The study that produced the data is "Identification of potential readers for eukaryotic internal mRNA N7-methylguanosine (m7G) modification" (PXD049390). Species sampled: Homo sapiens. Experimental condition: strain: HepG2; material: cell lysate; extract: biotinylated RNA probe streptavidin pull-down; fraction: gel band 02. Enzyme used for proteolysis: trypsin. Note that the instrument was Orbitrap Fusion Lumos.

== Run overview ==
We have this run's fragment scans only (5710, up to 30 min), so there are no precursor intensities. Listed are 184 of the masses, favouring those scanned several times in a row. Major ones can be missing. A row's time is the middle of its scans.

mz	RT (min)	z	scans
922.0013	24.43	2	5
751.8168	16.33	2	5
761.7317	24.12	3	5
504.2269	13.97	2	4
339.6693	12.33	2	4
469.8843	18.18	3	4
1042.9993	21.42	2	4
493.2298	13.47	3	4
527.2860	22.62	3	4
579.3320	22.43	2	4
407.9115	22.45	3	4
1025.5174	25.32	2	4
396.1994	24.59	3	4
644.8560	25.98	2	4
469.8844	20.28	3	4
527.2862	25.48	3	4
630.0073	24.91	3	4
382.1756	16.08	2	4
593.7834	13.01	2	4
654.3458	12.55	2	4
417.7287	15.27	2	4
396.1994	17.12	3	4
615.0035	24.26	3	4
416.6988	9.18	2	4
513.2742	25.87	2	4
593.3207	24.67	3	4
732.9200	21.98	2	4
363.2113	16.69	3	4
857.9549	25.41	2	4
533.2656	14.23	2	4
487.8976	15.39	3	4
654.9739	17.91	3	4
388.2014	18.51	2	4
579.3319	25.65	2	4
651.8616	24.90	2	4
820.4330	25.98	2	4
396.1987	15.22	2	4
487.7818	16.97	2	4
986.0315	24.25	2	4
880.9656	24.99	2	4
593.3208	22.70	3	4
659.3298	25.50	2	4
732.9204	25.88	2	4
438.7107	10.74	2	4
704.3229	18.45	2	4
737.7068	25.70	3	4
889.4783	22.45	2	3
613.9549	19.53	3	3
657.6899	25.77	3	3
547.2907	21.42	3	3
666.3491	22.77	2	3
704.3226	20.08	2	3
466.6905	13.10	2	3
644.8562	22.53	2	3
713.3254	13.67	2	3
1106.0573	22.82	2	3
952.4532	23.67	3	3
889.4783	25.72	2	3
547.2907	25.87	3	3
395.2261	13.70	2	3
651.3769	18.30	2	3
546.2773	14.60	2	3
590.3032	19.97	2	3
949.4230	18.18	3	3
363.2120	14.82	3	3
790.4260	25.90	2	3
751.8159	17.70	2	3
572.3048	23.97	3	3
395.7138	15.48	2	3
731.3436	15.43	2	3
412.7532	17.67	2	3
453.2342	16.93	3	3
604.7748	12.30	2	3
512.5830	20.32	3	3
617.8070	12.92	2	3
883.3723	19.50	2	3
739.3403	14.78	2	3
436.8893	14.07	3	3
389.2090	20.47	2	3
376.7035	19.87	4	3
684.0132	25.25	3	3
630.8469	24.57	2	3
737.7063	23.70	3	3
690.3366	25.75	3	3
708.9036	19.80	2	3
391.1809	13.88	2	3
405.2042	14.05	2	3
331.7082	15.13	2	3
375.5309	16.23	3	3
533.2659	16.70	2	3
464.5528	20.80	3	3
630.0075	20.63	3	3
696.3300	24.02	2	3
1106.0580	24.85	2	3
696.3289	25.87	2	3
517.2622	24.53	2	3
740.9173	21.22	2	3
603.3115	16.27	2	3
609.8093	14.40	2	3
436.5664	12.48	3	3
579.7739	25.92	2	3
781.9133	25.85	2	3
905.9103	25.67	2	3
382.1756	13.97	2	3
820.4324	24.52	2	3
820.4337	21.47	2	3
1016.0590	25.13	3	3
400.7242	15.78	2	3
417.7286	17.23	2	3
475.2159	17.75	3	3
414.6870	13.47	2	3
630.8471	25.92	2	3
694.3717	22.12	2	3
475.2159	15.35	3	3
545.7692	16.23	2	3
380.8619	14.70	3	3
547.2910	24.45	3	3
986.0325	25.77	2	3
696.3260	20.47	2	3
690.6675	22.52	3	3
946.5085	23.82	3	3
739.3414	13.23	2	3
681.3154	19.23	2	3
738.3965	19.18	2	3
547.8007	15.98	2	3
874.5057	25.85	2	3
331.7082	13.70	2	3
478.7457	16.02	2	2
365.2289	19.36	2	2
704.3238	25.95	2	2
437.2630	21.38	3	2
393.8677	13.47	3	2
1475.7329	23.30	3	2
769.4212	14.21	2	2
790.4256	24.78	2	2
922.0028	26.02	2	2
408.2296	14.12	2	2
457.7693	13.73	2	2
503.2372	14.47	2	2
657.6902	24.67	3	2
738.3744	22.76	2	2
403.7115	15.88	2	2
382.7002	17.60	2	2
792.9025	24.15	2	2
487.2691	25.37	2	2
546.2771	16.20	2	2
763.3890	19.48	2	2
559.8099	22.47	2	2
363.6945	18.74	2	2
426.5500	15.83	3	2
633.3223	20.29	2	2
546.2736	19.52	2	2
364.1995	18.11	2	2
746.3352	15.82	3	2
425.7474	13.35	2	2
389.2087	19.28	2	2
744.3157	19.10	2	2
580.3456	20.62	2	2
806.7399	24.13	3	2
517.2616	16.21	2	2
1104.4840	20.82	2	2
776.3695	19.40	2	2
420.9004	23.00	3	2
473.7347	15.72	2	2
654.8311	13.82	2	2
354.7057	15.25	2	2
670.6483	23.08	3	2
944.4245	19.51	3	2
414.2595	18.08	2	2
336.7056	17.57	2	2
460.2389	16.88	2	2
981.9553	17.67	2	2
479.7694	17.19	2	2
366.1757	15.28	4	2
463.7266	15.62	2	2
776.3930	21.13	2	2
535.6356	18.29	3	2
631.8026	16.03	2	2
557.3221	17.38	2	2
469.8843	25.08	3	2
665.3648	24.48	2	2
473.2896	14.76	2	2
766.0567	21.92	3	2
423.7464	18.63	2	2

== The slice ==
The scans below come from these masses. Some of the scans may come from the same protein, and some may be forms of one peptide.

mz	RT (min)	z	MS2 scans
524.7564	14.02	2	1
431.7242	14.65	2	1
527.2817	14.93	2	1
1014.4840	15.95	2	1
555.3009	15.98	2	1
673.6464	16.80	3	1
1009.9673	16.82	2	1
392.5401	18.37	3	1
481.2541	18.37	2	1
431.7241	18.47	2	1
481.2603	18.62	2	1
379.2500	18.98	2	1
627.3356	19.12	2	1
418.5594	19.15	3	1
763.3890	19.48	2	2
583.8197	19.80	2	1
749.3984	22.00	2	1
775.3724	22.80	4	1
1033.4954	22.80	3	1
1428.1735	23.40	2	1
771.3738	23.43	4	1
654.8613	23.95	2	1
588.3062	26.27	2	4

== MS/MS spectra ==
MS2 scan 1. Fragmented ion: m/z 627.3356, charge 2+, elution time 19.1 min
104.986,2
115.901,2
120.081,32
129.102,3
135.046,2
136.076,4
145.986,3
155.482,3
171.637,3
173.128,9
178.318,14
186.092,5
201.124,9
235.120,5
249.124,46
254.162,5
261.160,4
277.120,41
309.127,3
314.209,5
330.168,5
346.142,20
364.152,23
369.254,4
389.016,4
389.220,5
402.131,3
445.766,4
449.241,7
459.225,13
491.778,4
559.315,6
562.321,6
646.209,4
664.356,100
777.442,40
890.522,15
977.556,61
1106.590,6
Explained peaks: 664.356: y6 | 977.556: y9 | 249.124: a2 | 277.120: b2 | 777.442: y7 | 120.081: F immonium | 364.152: b3 | 346.142: b3-H2O | 890.522: y8 | 459.225: b4-H2O | 173.128: int(SI-CO) | 201.124: int(SI) | 559.315: int(PRPHA) | 1106.590: y10 | 235.120: int(PH) | 254.162: int(PR) | 330.168: int(ESI) | 389.220: y7²⁺ | 314.209: int(SIL) | 445.766: y8²⁺
First choice: FESILPRPHAS
Confidence: confident, 99%
Other candidates: none
From: ATP-dependent RNA helicase A (DHX9, Q08211)

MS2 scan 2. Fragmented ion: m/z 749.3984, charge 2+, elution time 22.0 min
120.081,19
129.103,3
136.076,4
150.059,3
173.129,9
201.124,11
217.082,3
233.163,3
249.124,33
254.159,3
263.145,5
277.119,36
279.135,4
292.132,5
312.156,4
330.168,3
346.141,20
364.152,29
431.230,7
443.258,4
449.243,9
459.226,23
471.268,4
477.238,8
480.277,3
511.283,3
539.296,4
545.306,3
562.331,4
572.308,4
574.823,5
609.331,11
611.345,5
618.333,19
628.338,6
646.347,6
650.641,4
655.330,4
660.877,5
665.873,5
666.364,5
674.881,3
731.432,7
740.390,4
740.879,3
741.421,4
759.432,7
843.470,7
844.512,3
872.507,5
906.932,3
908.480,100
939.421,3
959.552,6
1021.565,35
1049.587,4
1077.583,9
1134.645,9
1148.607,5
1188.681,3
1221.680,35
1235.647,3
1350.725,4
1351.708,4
Relative to scan 1, this peptide measures about 244.13 Da heavier. Shared peaks include that scan's b2 and b3. Moved by the same mass, divided by the ion's charge: that scan's y6 to 908.480 (y8 here), y7 to 1021.565 (y9 here), y7²⁺ to 511.283 (y9²⁺ here), y8 to 1134.645 (y10 here), y9 to 1221.680 (y11 here).
Explained peaks: 908.480: y8 | 277.119: b2 | 1221.680: y11 | 1021.565: y9 | 249.124: a2 | 364.152: b3 | 459.226: b4-H2O | 346.141: b3-H2O | 120.081: F immonium | 618.333: b11²⁺ | 201.124: int(SI) | 609.331: b11-H2O²⁺ | 1134.645: y10 | 173.129: int(SI-CO) | 1077.583: b9 | 449.243: a4 | 477.238: b4 | 843.470: b7 | 646.347: int(PRPHAS) | 666.364: b12-NH3²⁺ | 611.345: y11²⁺ | 665.873: b12-H2O²⁺ | 574.823: b10²⁺ | 263.145: y2 | 1148.607: b10 | 1350.725: y12 | 572.308: b5-H2O | 539.296: b9²⁺ | 312.156: int(ESI-H2O) | 655.330: y6 | 1049.587: a9 | 740.390: parent-H2O²⁺ | 330.168: int(ESI) | 740.879: parent-NH3²⁺ | 674.881: b12²⁺ | 217.082: int(ES) | 511.283: y9²⁺ | 1235.647: b11 | 150.059: y1
First choice: FESILPRPHASIM
Confidence: confident, 99%
Other candidates: none
From: ATP-dependent RNA helicase A (DHX9, Q08211)

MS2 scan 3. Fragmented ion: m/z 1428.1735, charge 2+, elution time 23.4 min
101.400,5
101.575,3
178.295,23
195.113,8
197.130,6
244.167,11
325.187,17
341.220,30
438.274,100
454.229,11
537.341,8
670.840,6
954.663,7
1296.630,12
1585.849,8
Explained peaks: 438.274: y4 | 341.220: y3 | 325.187: int(PVQ) | 454.229: int(PVQE) | 244.167: y2 | 537.341: y5 | 195.113: int(PP) | 197.130: int(PV)
First choice: TYPVQEYFLEDC[Carbamidomethyl]IQM[Oxidation]THFVPPPK
Confidence: tentative, 60%
Other candidates: none
From: ATP-dependent RNA helicase A (DHX9, Q08211), if the peptide is right

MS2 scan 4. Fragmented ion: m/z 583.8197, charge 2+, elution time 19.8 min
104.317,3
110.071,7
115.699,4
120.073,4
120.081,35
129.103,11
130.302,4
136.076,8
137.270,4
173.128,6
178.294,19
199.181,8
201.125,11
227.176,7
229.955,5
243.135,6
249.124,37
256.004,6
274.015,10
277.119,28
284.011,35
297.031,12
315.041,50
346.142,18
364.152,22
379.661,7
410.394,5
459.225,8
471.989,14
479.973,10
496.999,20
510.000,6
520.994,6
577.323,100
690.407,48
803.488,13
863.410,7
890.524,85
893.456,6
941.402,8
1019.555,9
Relative to scan 1, this peptide measures about 87.03 Da lighter. The peaks in common include scan 1's b2 and b3. Shifted by that mass: that scan's y6 to 577.323 (y5 here), y7 to 690.407 (y6 here), y8 to 803.488 (y7 here), y9 to 890.524 (y8 here).
Explained peaks: 577.323: y5 | 890.524: y8 | 690.407: y6 | 249.124: a2 | 120.081: F immonium | 277.119: b2 | 364.152: b3 | 346.142: b3-H2O | 803.488: y7 | 201.125: int(SI) | 199.181: int(IL-CO) | 459.225: b4-H2O | 110.071: H immonium | 227.176: int(IL) | 173.128: int(SI-CO)
First choice: FESILPRPHA
Confidence: confident, 99%
Other candidates: none
From: ATP-dependent RNA helicase A (DHX9, Q08211)

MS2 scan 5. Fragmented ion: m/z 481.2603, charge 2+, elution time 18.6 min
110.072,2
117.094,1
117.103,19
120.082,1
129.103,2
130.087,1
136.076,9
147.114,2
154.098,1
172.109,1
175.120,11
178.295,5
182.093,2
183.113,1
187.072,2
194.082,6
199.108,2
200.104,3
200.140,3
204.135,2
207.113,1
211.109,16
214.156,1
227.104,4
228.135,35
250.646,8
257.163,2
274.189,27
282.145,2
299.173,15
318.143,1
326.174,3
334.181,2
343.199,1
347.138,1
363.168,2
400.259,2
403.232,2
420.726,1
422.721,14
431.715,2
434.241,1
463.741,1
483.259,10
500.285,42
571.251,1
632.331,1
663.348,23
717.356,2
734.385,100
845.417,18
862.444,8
Explained peaks: 734.385: y6 | 500.285: y4 | 228.135: b2 | 274.189: y2 | 663.348: y5 | 845.417: y7-NH3 | 211.109: b2-NH3 | 299.173: b3 | 422.721: y7-H2O²⁺ | 175.120: y1 | 483.259: y4-NH3 | 136.076: Y immonium | 250.646: y4²⁺ | 862.444: y7 | 227.104: int(PE) | 200.140: a2 | 200.104: int(QA) | 326.174: int(PEV) | 403.232: y3 | 257.163: y2-NH3 | 282.145: b3-NH3 | 363.168: int(QAY) | 199.108: int(PE-CO) | 717.356: y6-NH3 | 172.109: int(QA-CO)
First choice: VQAYPEVR
Confidence: confident, 99%
Other candidates: none
From: ATP-dependent RNA helicase A (DHX9, Q08211)

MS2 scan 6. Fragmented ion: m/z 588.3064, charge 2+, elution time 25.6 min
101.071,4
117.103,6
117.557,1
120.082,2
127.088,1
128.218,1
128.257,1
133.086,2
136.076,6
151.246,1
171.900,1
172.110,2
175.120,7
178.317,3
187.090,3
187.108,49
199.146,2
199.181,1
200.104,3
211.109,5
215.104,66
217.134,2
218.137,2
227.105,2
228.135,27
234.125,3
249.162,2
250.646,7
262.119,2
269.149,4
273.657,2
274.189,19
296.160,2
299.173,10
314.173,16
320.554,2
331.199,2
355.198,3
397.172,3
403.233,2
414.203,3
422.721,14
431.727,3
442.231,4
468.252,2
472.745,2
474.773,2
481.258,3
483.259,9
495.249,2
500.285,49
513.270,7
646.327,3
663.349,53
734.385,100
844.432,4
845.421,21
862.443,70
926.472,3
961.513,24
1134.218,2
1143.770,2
Against scan 5, the neutral mass is about 214.09 Da heavier. Shared peaks include scan 5's y1, y2, y3, y4, y5, y6 and y7. Shifted by that mass: that scan's b2 to 442.231 (b4 here), b3 to 513.270 (b5 here).
Explained peaks: 734.385: y6 | 862.443: y7 | 215.104: b2 | 663.349: y5 | 500.285: y4 | 187.108: a2 | 228.135: int(VQ) | 961.513: y8 | 845.421: y7-NH3 | 274.189: y2 | 314.173: b3 | 422.721: y7-H2O²⁺ | 299.173: int(VQA) | 483.259: y4-NH3 | 513.270: b5 | 175.120: y1 | 136.076: Y immonium | 844.432: y7-H2O | 442.231: b4 | 101.071: Q immonium | 200.104: int(QA) | 431.727: y7²⁺ | 481.258: y8²⁺ | 646.327: y5-NH3 | 472.745: y8-NH3²⁺ | 403.233: y3 | 296.160: b3-H2O | 199.146: int(VV) | 227.105: int(PE) | 172.110: int(QA-CO)
First choice: DVVQAYPEVR
Confidence: confident, 99%
Other candidates: none
From: ATP-dependent RNA helicase A (DHX9, Q08211)

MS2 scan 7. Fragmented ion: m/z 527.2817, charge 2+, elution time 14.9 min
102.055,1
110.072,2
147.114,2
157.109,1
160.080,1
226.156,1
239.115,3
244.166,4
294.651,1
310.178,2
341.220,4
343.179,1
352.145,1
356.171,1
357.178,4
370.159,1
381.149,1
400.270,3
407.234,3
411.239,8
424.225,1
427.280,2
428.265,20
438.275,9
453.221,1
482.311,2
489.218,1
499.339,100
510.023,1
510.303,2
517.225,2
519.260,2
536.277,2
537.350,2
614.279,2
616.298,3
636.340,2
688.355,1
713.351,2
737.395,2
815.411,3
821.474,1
Explained peaks: 438.275: y4 | 411.239: y7²⁺ | 357.178: b6²⁺ | 244.166: y2 | 341.220: y3 | 616.298: b5 | 110.072: H immonium | 147.114: y1 | 537.350: y5 | 517.225: b4 | 713.351: b6 | 821.474: y7 | 352.145: b3-H2O | 226.156: y2-H2O | 370.159: b3
First choice: MTHFVPPPK
Confidence: confident, 99%
Other candidates: none
From: ATP-dependent RNA helicase A (DHX9, Q08211)

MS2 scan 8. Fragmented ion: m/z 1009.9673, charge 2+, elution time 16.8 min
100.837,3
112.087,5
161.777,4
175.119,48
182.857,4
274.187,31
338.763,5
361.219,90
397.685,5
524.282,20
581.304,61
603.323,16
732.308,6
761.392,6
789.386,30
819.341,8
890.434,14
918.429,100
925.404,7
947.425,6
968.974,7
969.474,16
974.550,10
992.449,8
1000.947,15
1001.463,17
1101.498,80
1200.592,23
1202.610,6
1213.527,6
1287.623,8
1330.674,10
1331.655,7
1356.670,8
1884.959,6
Explained peaks: 918.429: b8 | 361.219: y3 | 1101.498: y10 | 581.304: y5 | 175.119: y1 | 274.187: y2 | 789.386: b7 | 1200.592: b11 | 524.282: y4 | 603.323: b5 | 890.434: a8 | 1287.623: b12 | 761.392: a7 | 947.425: y8 | 112.087: R-NH3 immonium
First choice: VAFERGEEPGKSC[Trioxidation]GYSVR
Confidence: fairly confident, 90%
Other candidates: none
From: ATP-dependent RNA helicase A (DHX9, Q08211)

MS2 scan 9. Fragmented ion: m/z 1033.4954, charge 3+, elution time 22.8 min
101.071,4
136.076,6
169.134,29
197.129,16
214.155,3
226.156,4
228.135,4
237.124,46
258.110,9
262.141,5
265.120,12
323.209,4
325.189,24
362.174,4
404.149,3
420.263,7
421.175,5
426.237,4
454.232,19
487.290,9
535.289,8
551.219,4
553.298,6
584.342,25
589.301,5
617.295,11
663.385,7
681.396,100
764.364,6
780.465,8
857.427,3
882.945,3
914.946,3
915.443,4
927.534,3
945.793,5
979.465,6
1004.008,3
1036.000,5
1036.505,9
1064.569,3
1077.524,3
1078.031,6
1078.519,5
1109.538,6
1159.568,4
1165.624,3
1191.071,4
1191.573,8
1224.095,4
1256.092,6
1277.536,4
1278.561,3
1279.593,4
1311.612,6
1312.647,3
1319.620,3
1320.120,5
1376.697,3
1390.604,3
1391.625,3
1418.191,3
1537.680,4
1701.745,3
Explained peaks: 681.396: y6 | 237.124: a2 | 169.134: int(PV-CO) | 584.342: y5 | 325.189: int(PVQ) | 454.232: int(PVQE) | 197.129: int(PV) | 265.120: b2 | 617.295: int(PVQEY) | 487.290: y4 | 1036.505: y17²⁺+i | 258.110: int(QE) | 1191.573: y19²⁺+i | 780.465: y7 | 535.289: int(PPPKD) | 420.263: int(PPPK) | 663.385: y6-H2O | 764.364: int(PVQEYF) | 1109.538: y18²⁺ | 136.076: Y immonium | 979.465: y16²⁺ | 1320.120: y21²⁺+i | 262.141: y2 | 589.301: b5 | 421.175: int(QEY) | 1036.000: y17²⁺ | 1191.071: y19²⁺ | 101.071: Q immonium | 323.209: int(PPK) | 228.135: int(VQ) | 915.443: y15²⁺+i | 226.156: int(PK) | 362.174: b3 | 857.427: y14²⁺ | 1004.008: y17-CH4SO²⁺ | 882.945: y15-CH4SO²⁺ | 927.534: y8 | 914.946: y15²⁺ | 1319.620: y21²⁺
First choice: TYPVQEYFLEDC[Carbamidomethyl]IQM[Oxidation]THFVPPPKDK
Confidence: confident, 99%
Other candidates: none
From: ATP-dependent RNA helicase A (DHX9, Q08211)

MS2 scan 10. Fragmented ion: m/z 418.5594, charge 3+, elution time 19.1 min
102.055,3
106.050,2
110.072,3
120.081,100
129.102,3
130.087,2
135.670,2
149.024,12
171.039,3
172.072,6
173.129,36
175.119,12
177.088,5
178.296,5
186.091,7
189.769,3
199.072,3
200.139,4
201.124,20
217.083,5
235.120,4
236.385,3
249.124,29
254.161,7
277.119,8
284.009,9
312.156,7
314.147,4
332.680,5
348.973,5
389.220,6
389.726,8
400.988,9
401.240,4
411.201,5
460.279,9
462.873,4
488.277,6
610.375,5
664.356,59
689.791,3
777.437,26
The same neutral mass as scan 1, at another charge and at about the same time. The peaks in common include scan 1's b2, y6, y7 and y7²⁺.
Explained peaks: 120.081: F immonium | 664.356: y6 | 173.129: int(SI-CO) | 249.124: a2 | 777.437: y7 | 201.124: int(SI) | 277.119: b2 | 254.161: int(PR) | 488.277: int(PRPH) | 389.220: y7²⁺ | 217.083: int(ES) | 411.201: y4 | 177.088: y2 | 332.680: y6²⁺ | 235.120: int(PH) | 314.147: y3 | 199.072: int(ES-H2O) | 110.072: H immonium | 102.055: E immonium | 106.050: y1
First choice: FESILPRPHAS
Confidence: confident, 99%
Other candidates: none
From: ATP-dependent RNA helicase A (DHX9, Q08211)

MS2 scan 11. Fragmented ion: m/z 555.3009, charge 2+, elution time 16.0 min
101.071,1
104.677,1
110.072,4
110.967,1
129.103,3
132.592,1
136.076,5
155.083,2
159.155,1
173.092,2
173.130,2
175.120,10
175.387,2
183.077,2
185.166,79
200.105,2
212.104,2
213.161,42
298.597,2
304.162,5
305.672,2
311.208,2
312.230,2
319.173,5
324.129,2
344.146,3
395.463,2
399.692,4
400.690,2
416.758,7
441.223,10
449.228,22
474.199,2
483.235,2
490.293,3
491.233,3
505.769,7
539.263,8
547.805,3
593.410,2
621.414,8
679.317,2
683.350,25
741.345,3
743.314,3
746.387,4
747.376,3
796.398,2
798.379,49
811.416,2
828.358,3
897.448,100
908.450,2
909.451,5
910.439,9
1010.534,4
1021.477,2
Explained peaks: 897.448: y7 | 185.166: a2 | 798.379: y6 | 213.161: b2 | 683.350: y5 | 449.228: y7²⁺ | 175.120: y1 | 441.223: y3 | 505.769: y8²⁺ | 304.162: y2 | 1010.534: y8 | 399.692: y6²⁺ | 110.072: H immonium | 344.146: int(VDE) | 312.230: b3
First choice: VIVDEIHER
Confidence: confident, 99%
Other candidates: none
From: ATP-dependent RNA helicase A (DHX9, Q08211)

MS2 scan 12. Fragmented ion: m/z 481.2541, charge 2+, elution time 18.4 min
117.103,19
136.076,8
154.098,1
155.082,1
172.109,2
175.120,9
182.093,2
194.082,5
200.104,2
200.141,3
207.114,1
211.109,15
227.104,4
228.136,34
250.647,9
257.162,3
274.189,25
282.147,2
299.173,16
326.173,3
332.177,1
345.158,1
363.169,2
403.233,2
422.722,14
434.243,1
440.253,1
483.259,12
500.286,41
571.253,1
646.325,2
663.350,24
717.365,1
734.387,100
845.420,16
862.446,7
Same precursor as scan 5 and at about the same time. Recurring here: scan 5's y1, y2, y3, y4, y4²⁺, y5, y6 and y7.
Explained peaks: 734.387: y6 | 500.286: y4 | 228.136: b2 | 274.189: y2 | 663.350: y5 | 845.420: y7-NH3 | 299.173: b3 | 211.109: b2-NH3 | 422.722: y7-H2O²⁺ | 483.259: y4-NH3 | 175.120: y1 | 250.647: y4²⁺ | 136.076: Y immonium | 862.446: y7 | 227.104: int(PE) | 326.173: int(PEV) | 200.141: a2 | 257.162: y2-NH3 | 200.104: int(QA) | 403.233: y3 | 646.325: y5-NH3 | 363.169: int(QAY) | 172.109: int(QA-CO) | 282.147: b3-NH3 | 332.177: y5²⁺ | 717.365: y6-NH3
First choice: VQAYPEVR
Confidence: fairly confident, 90%
Other candidates: none
From: ATP-dependent RNA helicase A (DHX9, Q08211)

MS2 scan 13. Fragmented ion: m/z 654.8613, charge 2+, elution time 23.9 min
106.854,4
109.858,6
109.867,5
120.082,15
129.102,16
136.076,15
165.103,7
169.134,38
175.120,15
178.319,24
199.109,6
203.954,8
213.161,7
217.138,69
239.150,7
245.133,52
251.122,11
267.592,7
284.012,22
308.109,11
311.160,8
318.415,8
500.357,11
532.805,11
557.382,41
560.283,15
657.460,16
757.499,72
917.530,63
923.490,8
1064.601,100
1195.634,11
Explained peaks: 1064.601: y9 | 757.499: y7 | 217.138: a2 | 917.530: y8 | 245.133: b2 | 557.382: y5 | 120.082: F immonium | 175.120: y1 | 308.109: int(FC[Carbamidomethyl]) | 1195.634: y10 | 532.805: y9²⁺ | 500.357: y4 | 213.161: int(VL)
First choice: IMFC[Carbamidomethyl]TVGVLLR
Confidence: confident, 99%
Other candidates: none
From: ATP-dependent RNA helicase A (DHX9, Q08211)

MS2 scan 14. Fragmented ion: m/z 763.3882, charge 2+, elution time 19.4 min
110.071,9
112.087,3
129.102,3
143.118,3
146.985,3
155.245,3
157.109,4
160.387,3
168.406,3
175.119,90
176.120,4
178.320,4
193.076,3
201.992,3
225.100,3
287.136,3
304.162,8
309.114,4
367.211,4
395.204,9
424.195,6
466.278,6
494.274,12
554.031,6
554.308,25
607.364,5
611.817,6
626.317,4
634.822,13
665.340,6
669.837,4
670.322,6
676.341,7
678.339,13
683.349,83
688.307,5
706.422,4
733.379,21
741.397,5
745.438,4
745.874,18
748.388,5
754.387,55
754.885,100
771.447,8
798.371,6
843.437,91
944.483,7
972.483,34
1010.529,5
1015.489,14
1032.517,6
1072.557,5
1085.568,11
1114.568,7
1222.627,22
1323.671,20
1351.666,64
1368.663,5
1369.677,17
Relative to scan 11, the neutral mass is about 416.17 Da heavier. Recurring here: scan 11's y1, y2 and y5.
Explained peaks: 754.885: parent-NH3²⁺ | 843.437: b8 | 175.119: y1 | 683.349: y5 | 1351.666: b12 | 754.387: parent-H2O²⁺ | 972.483: b9 | 554.308: y4 | 1222.627: b11 | 1323.671: a12 | 1015.489: y8-NH3 | 634.822: y10²⁺ | 678.339: y11²⁺ | 494.274: b5 | 1085.568: b10 | 395.204: b4 | 110.071: H immonium | 304.162: y2 | 944.483: a9 | 676.341: b12²⁺ | 1114.568: y9-NH3 | 611.817: b11²⁺ | 466.278: a5 | 665.340: y5-H2O | 424.195: y3-NH3 | 1032.517: y8 | 607.364: b6 | 626.317: y10-NH3²⁺ | 706.422: b7 | 157.109: y1-H2O | 367.211: a4 | 669.837: y11-NH3²⁺ | 176.120: y1+i | 225.100: int(SH) | 287.136: y2-NH3 | 143.118: a2 | 112.087: R-NH3 immonium
First choice: GISHVIVDEIHER, carrying a sodium ion in place of a proton (+21.982 Da) at an undetermined site
Confidence: fairly confident, 90%
Other candidates: none
From: ATP-dependent RNA helicase A (DHX9, Q08211)

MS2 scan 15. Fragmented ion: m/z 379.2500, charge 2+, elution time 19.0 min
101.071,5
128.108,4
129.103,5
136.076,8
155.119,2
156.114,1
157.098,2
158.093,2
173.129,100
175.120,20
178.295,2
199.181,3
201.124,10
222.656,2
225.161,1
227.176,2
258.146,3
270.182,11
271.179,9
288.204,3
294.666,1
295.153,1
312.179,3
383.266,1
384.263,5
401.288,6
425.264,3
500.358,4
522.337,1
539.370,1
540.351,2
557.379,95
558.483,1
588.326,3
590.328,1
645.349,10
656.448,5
Relative to scan 13, the neutral mass is about 551.22 Da lighter. The peaks in common include scan 13's y1, y4 and y5.
Explained peaks: 173.129: a2 | 557.379: y5 | 175.120: y1 | 270.182: int(GVL) | 201.124: b2 | 271.179: y2-NH3 | 401.288: y3 | 384.263: y3-NH3 | 129.103: int(VG-CO) | 656.448: y6 | 500.358: y4 | 258.146: b3 | 288.204: y2 | 199.181: int(LL-CO) | 157.098: int(VG) | 540.351: y5-NH3 | 158.093: y1-NH3 | 227.176: int(LL) | 383.266: int(GVLL)
First choice: TVGVLLR
Confidence: confident, 99%
Other candidates: none
From: ATP-dependent RNA helicase A (DHX9, Q08211)

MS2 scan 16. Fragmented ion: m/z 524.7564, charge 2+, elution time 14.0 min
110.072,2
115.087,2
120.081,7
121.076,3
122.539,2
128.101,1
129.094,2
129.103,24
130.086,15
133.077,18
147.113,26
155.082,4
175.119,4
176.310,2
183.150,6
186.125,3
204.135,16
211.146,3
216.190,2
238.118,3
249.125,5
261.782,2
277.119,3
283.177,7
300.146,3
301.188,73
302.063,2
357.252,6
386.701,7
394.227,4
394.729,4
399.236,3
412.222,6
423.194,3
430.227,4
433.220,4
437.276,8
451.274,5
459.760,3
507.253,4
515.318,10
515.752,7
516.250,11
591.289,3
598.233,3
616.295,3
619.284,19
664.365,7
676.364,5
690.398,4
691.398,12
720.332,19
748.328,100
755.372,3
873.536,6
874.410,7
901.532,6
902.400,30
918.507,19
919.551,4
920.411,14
Explained peaks: 748.328: b6 | 301.188: y3 | 902.400: b8 | 147.113: y1 | 129.103: y1-H2O | 720.332: a6 | 619.284: b5 | 204.135: y2 | 130.086: y1-NH3 | 516.250: parent-NH3²⁺ | 515.752: parent-H2O²⁺ | 120.081: F immonium | 283.177: y3-H2O | 874.410: a8 | 386.701: y7²⁺ | 412.222: y4-H2O | 249.125: a2 | 155.082: int(PG) | 430.227: y4 | 433.220: b3 | 591.289: a5 | 755.372: y7-NH3 | 186.125: y2-H2O | 423.194: b7²⁺ | 616.295: y6 | 277.119: b2
First choice: FERGEEPGK
Confidence: confident, 99%
Other candidates: none
From: ATP-dependent RNA helicase A (DHX9, Q08211)

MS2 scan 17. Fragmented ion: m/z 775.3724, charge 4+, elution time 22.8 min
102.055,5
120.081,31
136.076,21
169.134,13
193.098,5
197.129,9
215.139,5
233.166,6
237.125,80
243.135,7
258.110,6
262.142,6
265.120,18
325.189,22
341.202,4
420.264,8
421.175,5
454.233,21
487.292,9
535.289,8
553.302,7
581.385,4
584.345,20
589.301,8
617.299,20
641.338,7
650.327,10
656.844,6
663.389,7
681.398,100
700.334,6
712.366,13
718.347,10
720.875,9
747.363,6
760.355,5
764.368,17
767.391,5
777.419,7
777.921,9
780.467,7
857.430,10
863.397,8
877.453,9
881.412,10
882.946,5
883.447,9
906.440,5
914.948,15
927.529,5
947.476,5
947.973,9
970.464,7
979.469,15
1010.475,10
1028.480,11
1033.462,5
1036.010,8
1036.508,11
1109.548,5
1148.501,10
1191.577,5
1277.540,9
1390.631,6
Same neutral mass as scan 9, in a different charge state and at about the same time. The peaks in common include scan 9's y6, y7, y8, y14²⁺, y15²⁺, y16²⁺, y17²⁺ and y18²⁺.
Explained peaks: 681.398: y6 | 237.125: a2 | 120.081: F immonium | 325.189: int(PVQ) | 454.233: int(PVQE) | 136.076: Y immonium | 584.345: y5 | 617.299: int(PVQEY) | 265.120: b2 | 764.368: int(PVQEYF) | 914.948: y15²⁺ | 979.469: y16²⁺ | 712.366: y12-NH3²⁺ | 169.134: int(PV-CO) | 1036.508: y17²⁺+i | 1028.480: b8 | 718.347: b6 | 881.412: b7 | 1010.475: b8-H2O | 857.430: y14²⁺ | 777.921: y13²⁺+i | 720.875: y12²⁺ | 487.292: y4 | 197.129: int(PV) | 883.447: y15-CH4SO²⁺+i | 420.264: int(PPPK) | 589.301: b5 | 863.397: b7-H2O | 1036.010: y17²⁺ | 535.289: int(PPPKD) | 243.135: int(LE) | 777.419: y13²⁺ | 970.464: y16-H2O²⁺ | 663.389: y6-H2O | 780.467: y7 | 656.844: y11²⁺ | 262.142: y2 | 700.334: b6-H2O | 258.110: int(QE) | 421.175: int(QEY) | 927.529: y8 | 906.440: y15-NH3²⁺ | 1109.548: y18²⁺ | 882.946: y15-CH4SO²⁺ | 215.139: int(LE-CO) | 102.055: E immonium | 341.202: y6²⁺
First choice: TYPVQEYFLEDC[Carbamidomethyl]IQM[Oxidation]THFVPPPKDK
Confidence: confident, 99%
Other candidates: none
From: ATP-dependent RNA helicase A (DHX9, Q08211)

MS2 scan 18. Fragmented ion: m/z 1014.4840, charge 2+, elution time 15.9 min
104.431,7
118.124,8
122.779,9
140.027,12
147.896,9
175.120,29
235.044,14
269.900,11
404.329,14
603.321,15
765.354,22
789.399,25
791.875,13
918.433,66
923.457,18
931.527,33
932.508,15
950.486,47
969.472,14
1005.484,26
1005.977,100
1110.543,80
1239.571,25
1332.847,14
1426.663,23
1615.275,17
Against scan 8, the neutral mass is about 9.03 Da heavier. Shared peaks include scan 8's b5, b7, b8 and y1. Moved by the same mass: that scan's y10 to 1110.543.
Explained peaks: 1005.977: parent-NH3²⁺ | 1110.543: y10 | 918.433: b8 | 175.120: y1 | 1005.484: parent-H2O²⁺ | 1239.571: y11 | 789.399: b7 | 603.321: b5
First choice: VAFERGEEPGKSC[Carbamidomethyl]GYSVR
Confidence: tentative, 60%
Other candidates: none
From: ATP-dependent RNA helicase A (DHX9, Q08211), if the peptide is right

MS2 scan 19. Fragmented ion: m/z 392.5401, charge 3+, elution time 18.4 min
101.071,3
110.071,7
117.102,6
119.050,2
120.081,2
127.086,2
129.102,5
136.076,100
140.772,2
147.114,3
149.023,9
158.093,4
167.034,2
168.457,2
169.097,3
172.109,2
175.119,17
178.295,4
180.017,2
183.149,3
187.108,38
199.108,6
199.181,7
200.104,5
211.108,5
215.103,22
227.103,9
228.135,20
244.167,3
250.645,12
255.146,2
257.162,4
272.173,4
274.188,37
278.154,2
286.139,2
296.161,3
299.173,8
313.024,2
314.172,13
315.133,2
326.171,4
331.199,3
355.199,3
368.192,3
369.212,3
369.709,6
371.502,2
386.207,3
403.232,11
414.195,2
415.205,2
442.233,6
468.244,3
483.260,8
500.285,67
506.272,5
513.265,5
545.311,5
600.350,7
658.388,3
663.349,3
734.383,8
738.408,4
Same neutral mass as scan 6, at another charge, but 7 min earlier. Recurring here: that scan's b4, b5, y1, y2, y3, y4, y5 and y6.
Explained peaks: 136.076: Y immonium | 500.285: y4 | 187.108: a2 | 274.188: y2 | 215.103: b2 | 228.135: int(VQ) | 175.119: y1 | 314.172: b3 | 250.645: y4²⁺ | 403.232: y3 | 227.103: int(PE) | 483.260: y4-NH3 | 734.383: y6 | 299.173: int(VQA) | 199.108: int(PE-CO) | 442.233: b4 | 513.265: b5 | 200.104: int(QA) | 257.162: y2-NH3 | 326.171: int(PEV) | 158.093: y1-NH3 | 663.349: y5 | 296.161: b3-H2O | 386.207: y3-NH3 | 101.071: Q immonium | 172.109: int(QA-CO)
First choice: DVVQAYPEVR
Confidence: confident, 99%
Other candidates: none
From: ATP-dependent RNA helicase A (DHX9, Q08211)

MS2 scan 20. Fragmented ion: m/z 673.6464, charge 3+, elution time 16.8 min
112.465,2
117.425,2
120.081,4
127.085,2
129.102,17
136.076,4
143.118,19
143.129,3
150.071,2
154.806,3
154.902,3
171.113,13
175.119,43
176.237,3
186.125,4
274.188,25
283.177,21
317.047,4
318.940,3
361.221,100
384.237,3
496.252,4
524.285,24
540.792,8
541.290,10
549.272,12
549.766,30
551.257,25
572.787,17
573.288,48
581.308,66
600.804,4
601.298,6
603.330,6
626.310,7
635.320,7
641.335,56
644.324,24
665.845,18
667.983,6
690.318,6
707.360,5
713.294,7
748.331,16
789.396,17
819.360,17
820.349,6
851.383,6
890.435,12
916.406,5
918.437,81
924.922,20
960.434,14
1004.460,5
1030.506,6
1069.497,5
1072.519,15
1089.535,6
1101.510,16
The same neutral mass as scan 8, in a different charge state and at about the same time. Recurring here: scan 8's b7, b8, y1, y2, y3, y4, y5 and y10.
Explained peaks: 361.221: y3 | 918.437: b8 | 581.308: y5 | 175.119: y1 | 274.188: y2 | 551.257: y10²⁺ | 644.324: b12²⁺ | 524.285: y4 | 283.177: int(PGK) | 924.922: y16²⁺ | 143.118: a2 | 789.396: b7 | 1101.510: y10 | 748.331: b14²⁺ | 1072.519: b10 | 960.434: y17²⁺ | 171.113: b2 | 635.320: b12-H2O²⁺ | 603.330: b5 | 851.383: y15²⁺ | 667.983: parent-NH3³⁺ | 1004.460: y9 | 916.406: y16-NH3²⁺ | 120.081: F immonium | 136.076: Y immonium | 600.804: b11²⁺ | 186.125: int(GK)
First choice: VAFERGEEPGKSC[Trioxidation]GYSVR
Confidence: fairly confident, 90%
Other candidates: none
From: ATP-dependent RNA helicase A (DHX9, Q08211)

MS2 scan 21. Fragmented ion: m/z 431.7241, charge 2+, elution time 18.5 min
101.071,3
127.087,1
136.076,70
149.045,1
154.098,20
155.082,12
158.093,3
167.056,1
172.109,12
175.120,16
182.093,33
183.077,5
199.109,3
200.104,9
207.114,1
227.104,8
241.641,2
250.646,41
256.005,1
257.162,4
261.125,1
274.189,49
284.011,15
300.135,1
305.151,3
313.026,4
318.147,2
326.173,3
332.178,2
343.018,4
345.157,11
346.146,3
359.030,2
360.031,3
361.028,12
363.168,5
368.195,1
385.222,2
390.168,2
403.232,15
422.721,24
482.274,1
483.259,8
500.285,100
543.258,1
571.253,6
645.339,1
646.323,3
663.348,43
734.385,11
Against scan 12, this peptide measures about 99.06 Da lighter. Recurring here: scan 12's y1, y2, y3, y4, y4²⁺, y5, y5²⁺ and y6.
Explained peaks: 500.285: y4 | 136.076: Y immonium | 274.189: y2 | 663.348: y5 | 250.646: y4²⁺ | 182.093: b2-H2O | 422.721: parent-H2O²⁺ | 175.120: y1 | 403.232: y3 | 172.109: a2 | 734.385: y6 | 345.157: b3-H2O | 200.104: b2 | 483.259: y4-NH3 | 227.104: int(PE) | 571.253: b5-H2O | 183.077: b2-NH3 | 363.168: b3 | 257.162: y2-NH3 | 101.071: a1 | 326.173: int(PEV) | 646.323: y5-NH3 | 158.093: y1-NH3 | 199.109: int(PE-CO) | 390.168: int(YPE) | 332.178: y5²⁺ | 385.222: y3-H2O | 241.641: y4-H2O²⁺ | 482.274: y4-H2O | 261.125: int(YP) | 645.339: y5-H2O
First choice: QAYPEVR
Confidence: confident, 99%
Other candidates: none
From: ATP-dependent RNA helicase A (DHX9, Q08211)

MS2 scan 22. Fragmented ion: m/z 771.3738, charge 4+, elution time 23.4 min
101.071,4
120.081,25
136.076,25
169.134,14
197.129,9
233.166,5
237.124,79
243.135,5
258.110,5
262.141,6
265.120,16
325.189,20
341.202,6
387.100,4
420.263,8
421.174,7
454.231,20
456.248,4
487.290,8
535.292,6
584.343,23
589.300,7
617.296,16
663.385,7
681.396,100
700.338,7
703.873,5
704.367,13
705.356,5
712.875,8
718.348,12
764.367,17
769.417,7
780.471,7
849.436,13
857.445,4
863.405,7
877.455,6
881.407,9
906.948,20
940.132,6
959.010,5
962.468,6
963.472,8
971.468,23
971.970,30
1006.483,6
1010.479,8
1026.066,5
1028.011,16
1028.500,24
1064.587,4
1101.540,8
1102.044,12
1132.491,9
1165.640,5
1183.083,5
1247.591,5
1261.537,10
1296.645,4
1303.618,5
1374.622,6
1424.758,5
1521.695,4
Against scan 17, this peptide measures about 15.99 Da lighter. Recurring here: scan 17's b6, b7, y2, y4, y5, y6, y6²⁺ and y7. Shifted by that mass, divided by the ion's charge: that scan's y12²⁺ to 712.875, y13²⁺ to 769.417, y14²⁺ to 849.436, y15²⁺ to 906.948, y16²⁺ to 971.468.
Explained peaks: 681.396: y6 | 237.124: a2 | 971.970: y16²⁺+i | 120.081: F immonium | 136.076: Y immonium | 971.468: y16²⁺ | 584.343: y5 | 906.948: y15²⁺ | 325.189: int(PVQ) | 454.231: int(PVQE) | 764.367: int(PVQEYF) | 617.296: int(PVQEY) | 1028.011: y17²⁺ | 265.120: b2 | 169.134: int(PV-CO) | 849.436: y14²⁺ | 704.367: y12-NH3²⁺ | 1102.044: y18²⁺+i | 718.348: b6 | 197.129: int(PV) | 881.407: b7 | 712.875: y12²⁺ | 487.290: y4 | 1101.540: y18²⁺ | 420.263: int(PPPK) | 663.385: y6-H2O | 863.405: b7-H2O | 769.417: y13²⁺ | 421.174: int(QEY) | 589.300: b5 | 700.338: b6-H2O | 780.471: y7 | 962.468: y16-H2O²⁺ | 341.202: y6²⁺ | 262.141: y2 | 940.132: y23³⁺ | 535.292: int(PPPKD) | 703.873: y12-H2O²⁺ | 243.135: int(LE) | 1424.758: y12 | 258.110: int(QE) | 1165.640: y10 | 1247.591: y20²⁺ | 1183.083: y19²⁺ | 101.071: Q immonium | 1064.587: y9
First choice: TYPVQEYFLEDC[Carbamidomethyl]IQMTHFVPPPKDK
Confidence: confident, 99%
Other candidates: none
From: ATP-dependent RNA helicase A (DHX9, Q08211)

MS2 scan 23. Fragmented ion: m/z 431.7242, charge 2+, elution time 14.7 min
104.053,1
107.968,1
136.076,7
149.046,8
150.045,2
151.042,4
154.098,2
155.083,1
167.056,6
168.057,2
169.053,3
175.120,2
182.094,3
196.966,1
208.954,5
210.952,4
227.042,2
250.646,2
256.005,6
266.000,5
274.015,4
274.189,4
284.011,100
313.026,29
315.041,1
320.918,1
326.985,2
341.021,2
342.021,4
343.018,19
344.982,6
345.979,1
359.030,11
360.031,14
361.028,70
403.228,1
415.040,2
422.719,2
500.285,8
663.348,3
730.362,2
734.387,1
The same precursor as scan 21, but 4 min earlier. The peaks in common include that scan's y1, y2, y3, y4, y4²⁺, y5 and y6.
Explained peaks: 500.285: y4 | 136.076: Y immonium | 274.189: y2 | 663.348: y5 | 182.094: b2-H2O | 250.646: y4²⁺ | 422.719: parent-H2O²⁺ | 175.120: y1 | 734.387: y6 | 403.228: y3
First choice: QAYPEVR
Confidence: fairly confident, 90%
Other candidates: none
From: ATP-dependent RNA helicase A (DHX9, Q08211)

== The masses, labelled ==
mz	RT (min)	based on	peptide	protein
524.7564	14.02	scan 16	FERGEEPGK	DHX9
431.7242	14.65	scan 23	QAYPEVR	DHX9
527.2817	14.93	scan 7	MTHFVPPPK	DHX9
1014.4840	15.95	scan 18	VAFERGEEPGKSC[Carbamidomethyl]GYSVR (uncertain)	DHX9, if the peptide is right
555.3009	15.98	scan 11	VIVDEIHER	DHX9
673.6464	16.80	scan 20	VAFERGEEPGKSC[Trioxidation]GYSVR	DHX9
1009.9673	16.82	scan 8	VAFERGEEPGKSC[Trioxidation]GYSVR	DHX9
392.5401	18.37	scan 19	DVVQAYPEVR	DHX9
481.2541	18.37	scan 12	VQAYPEVR	DHX9
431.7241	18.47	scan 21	QAYPEVR	DHX9
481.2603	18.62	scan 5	VQAYPEVR	DHX9
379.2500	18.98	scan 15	TVGVLLR	DHX9
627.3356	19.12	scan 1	FESILPRPHAS	DHX9
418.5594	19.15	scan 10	FESILPRPHAS	DHX9
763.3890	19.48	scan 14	GISHVIVDEIHER, carrying a sodium ion in place of a proton (+21.982 Da) at an undetermined site	DHX9
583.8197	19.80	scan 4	FESILPRPHA	DHX9
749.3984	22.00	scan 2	FESILPRPHASIM	DHX9
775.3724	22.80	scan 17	TYPVQEYFLEDC[Carbamidomethyl]IQM[Oxidation]THFVPPPKDK	DHX9
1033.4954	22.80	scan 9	TYPVQEYFLEDC[Carbamidomethyl]IQM[Oxidation]THFVPPPKDK	DHX9
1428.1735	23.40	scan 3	TYPVQEYFLEDC[Carbamidomethyl]IQM[Oxidation]THFVPPPK (uncertain)	DHX9, if the peptide is right
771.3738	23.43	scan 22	TYPVQEYFLEDC[Carbamidomethyl]IQMTHFVPPPKDK	DHX9
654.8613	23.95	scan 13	IMFC[Carbamidomethyl]TVGVLLR	DHX9
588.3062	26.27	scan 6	DVVQAYPEVR	DHX9

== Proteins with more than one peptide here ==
- Scans 1, 2, 4, 5, 6, 7, 8, 9, 10, 11, 12, 13, 14, 15, 16, 17, 19, 20, 21, 22 and 23: 14 peptides of ATP-dependent RNA helicase A (DHX9, Q08211). These scans cover residues 457-496, 504-516, 529-538 and 567-591 of its 1270 residues. Scans 3 and 18 may belong here too.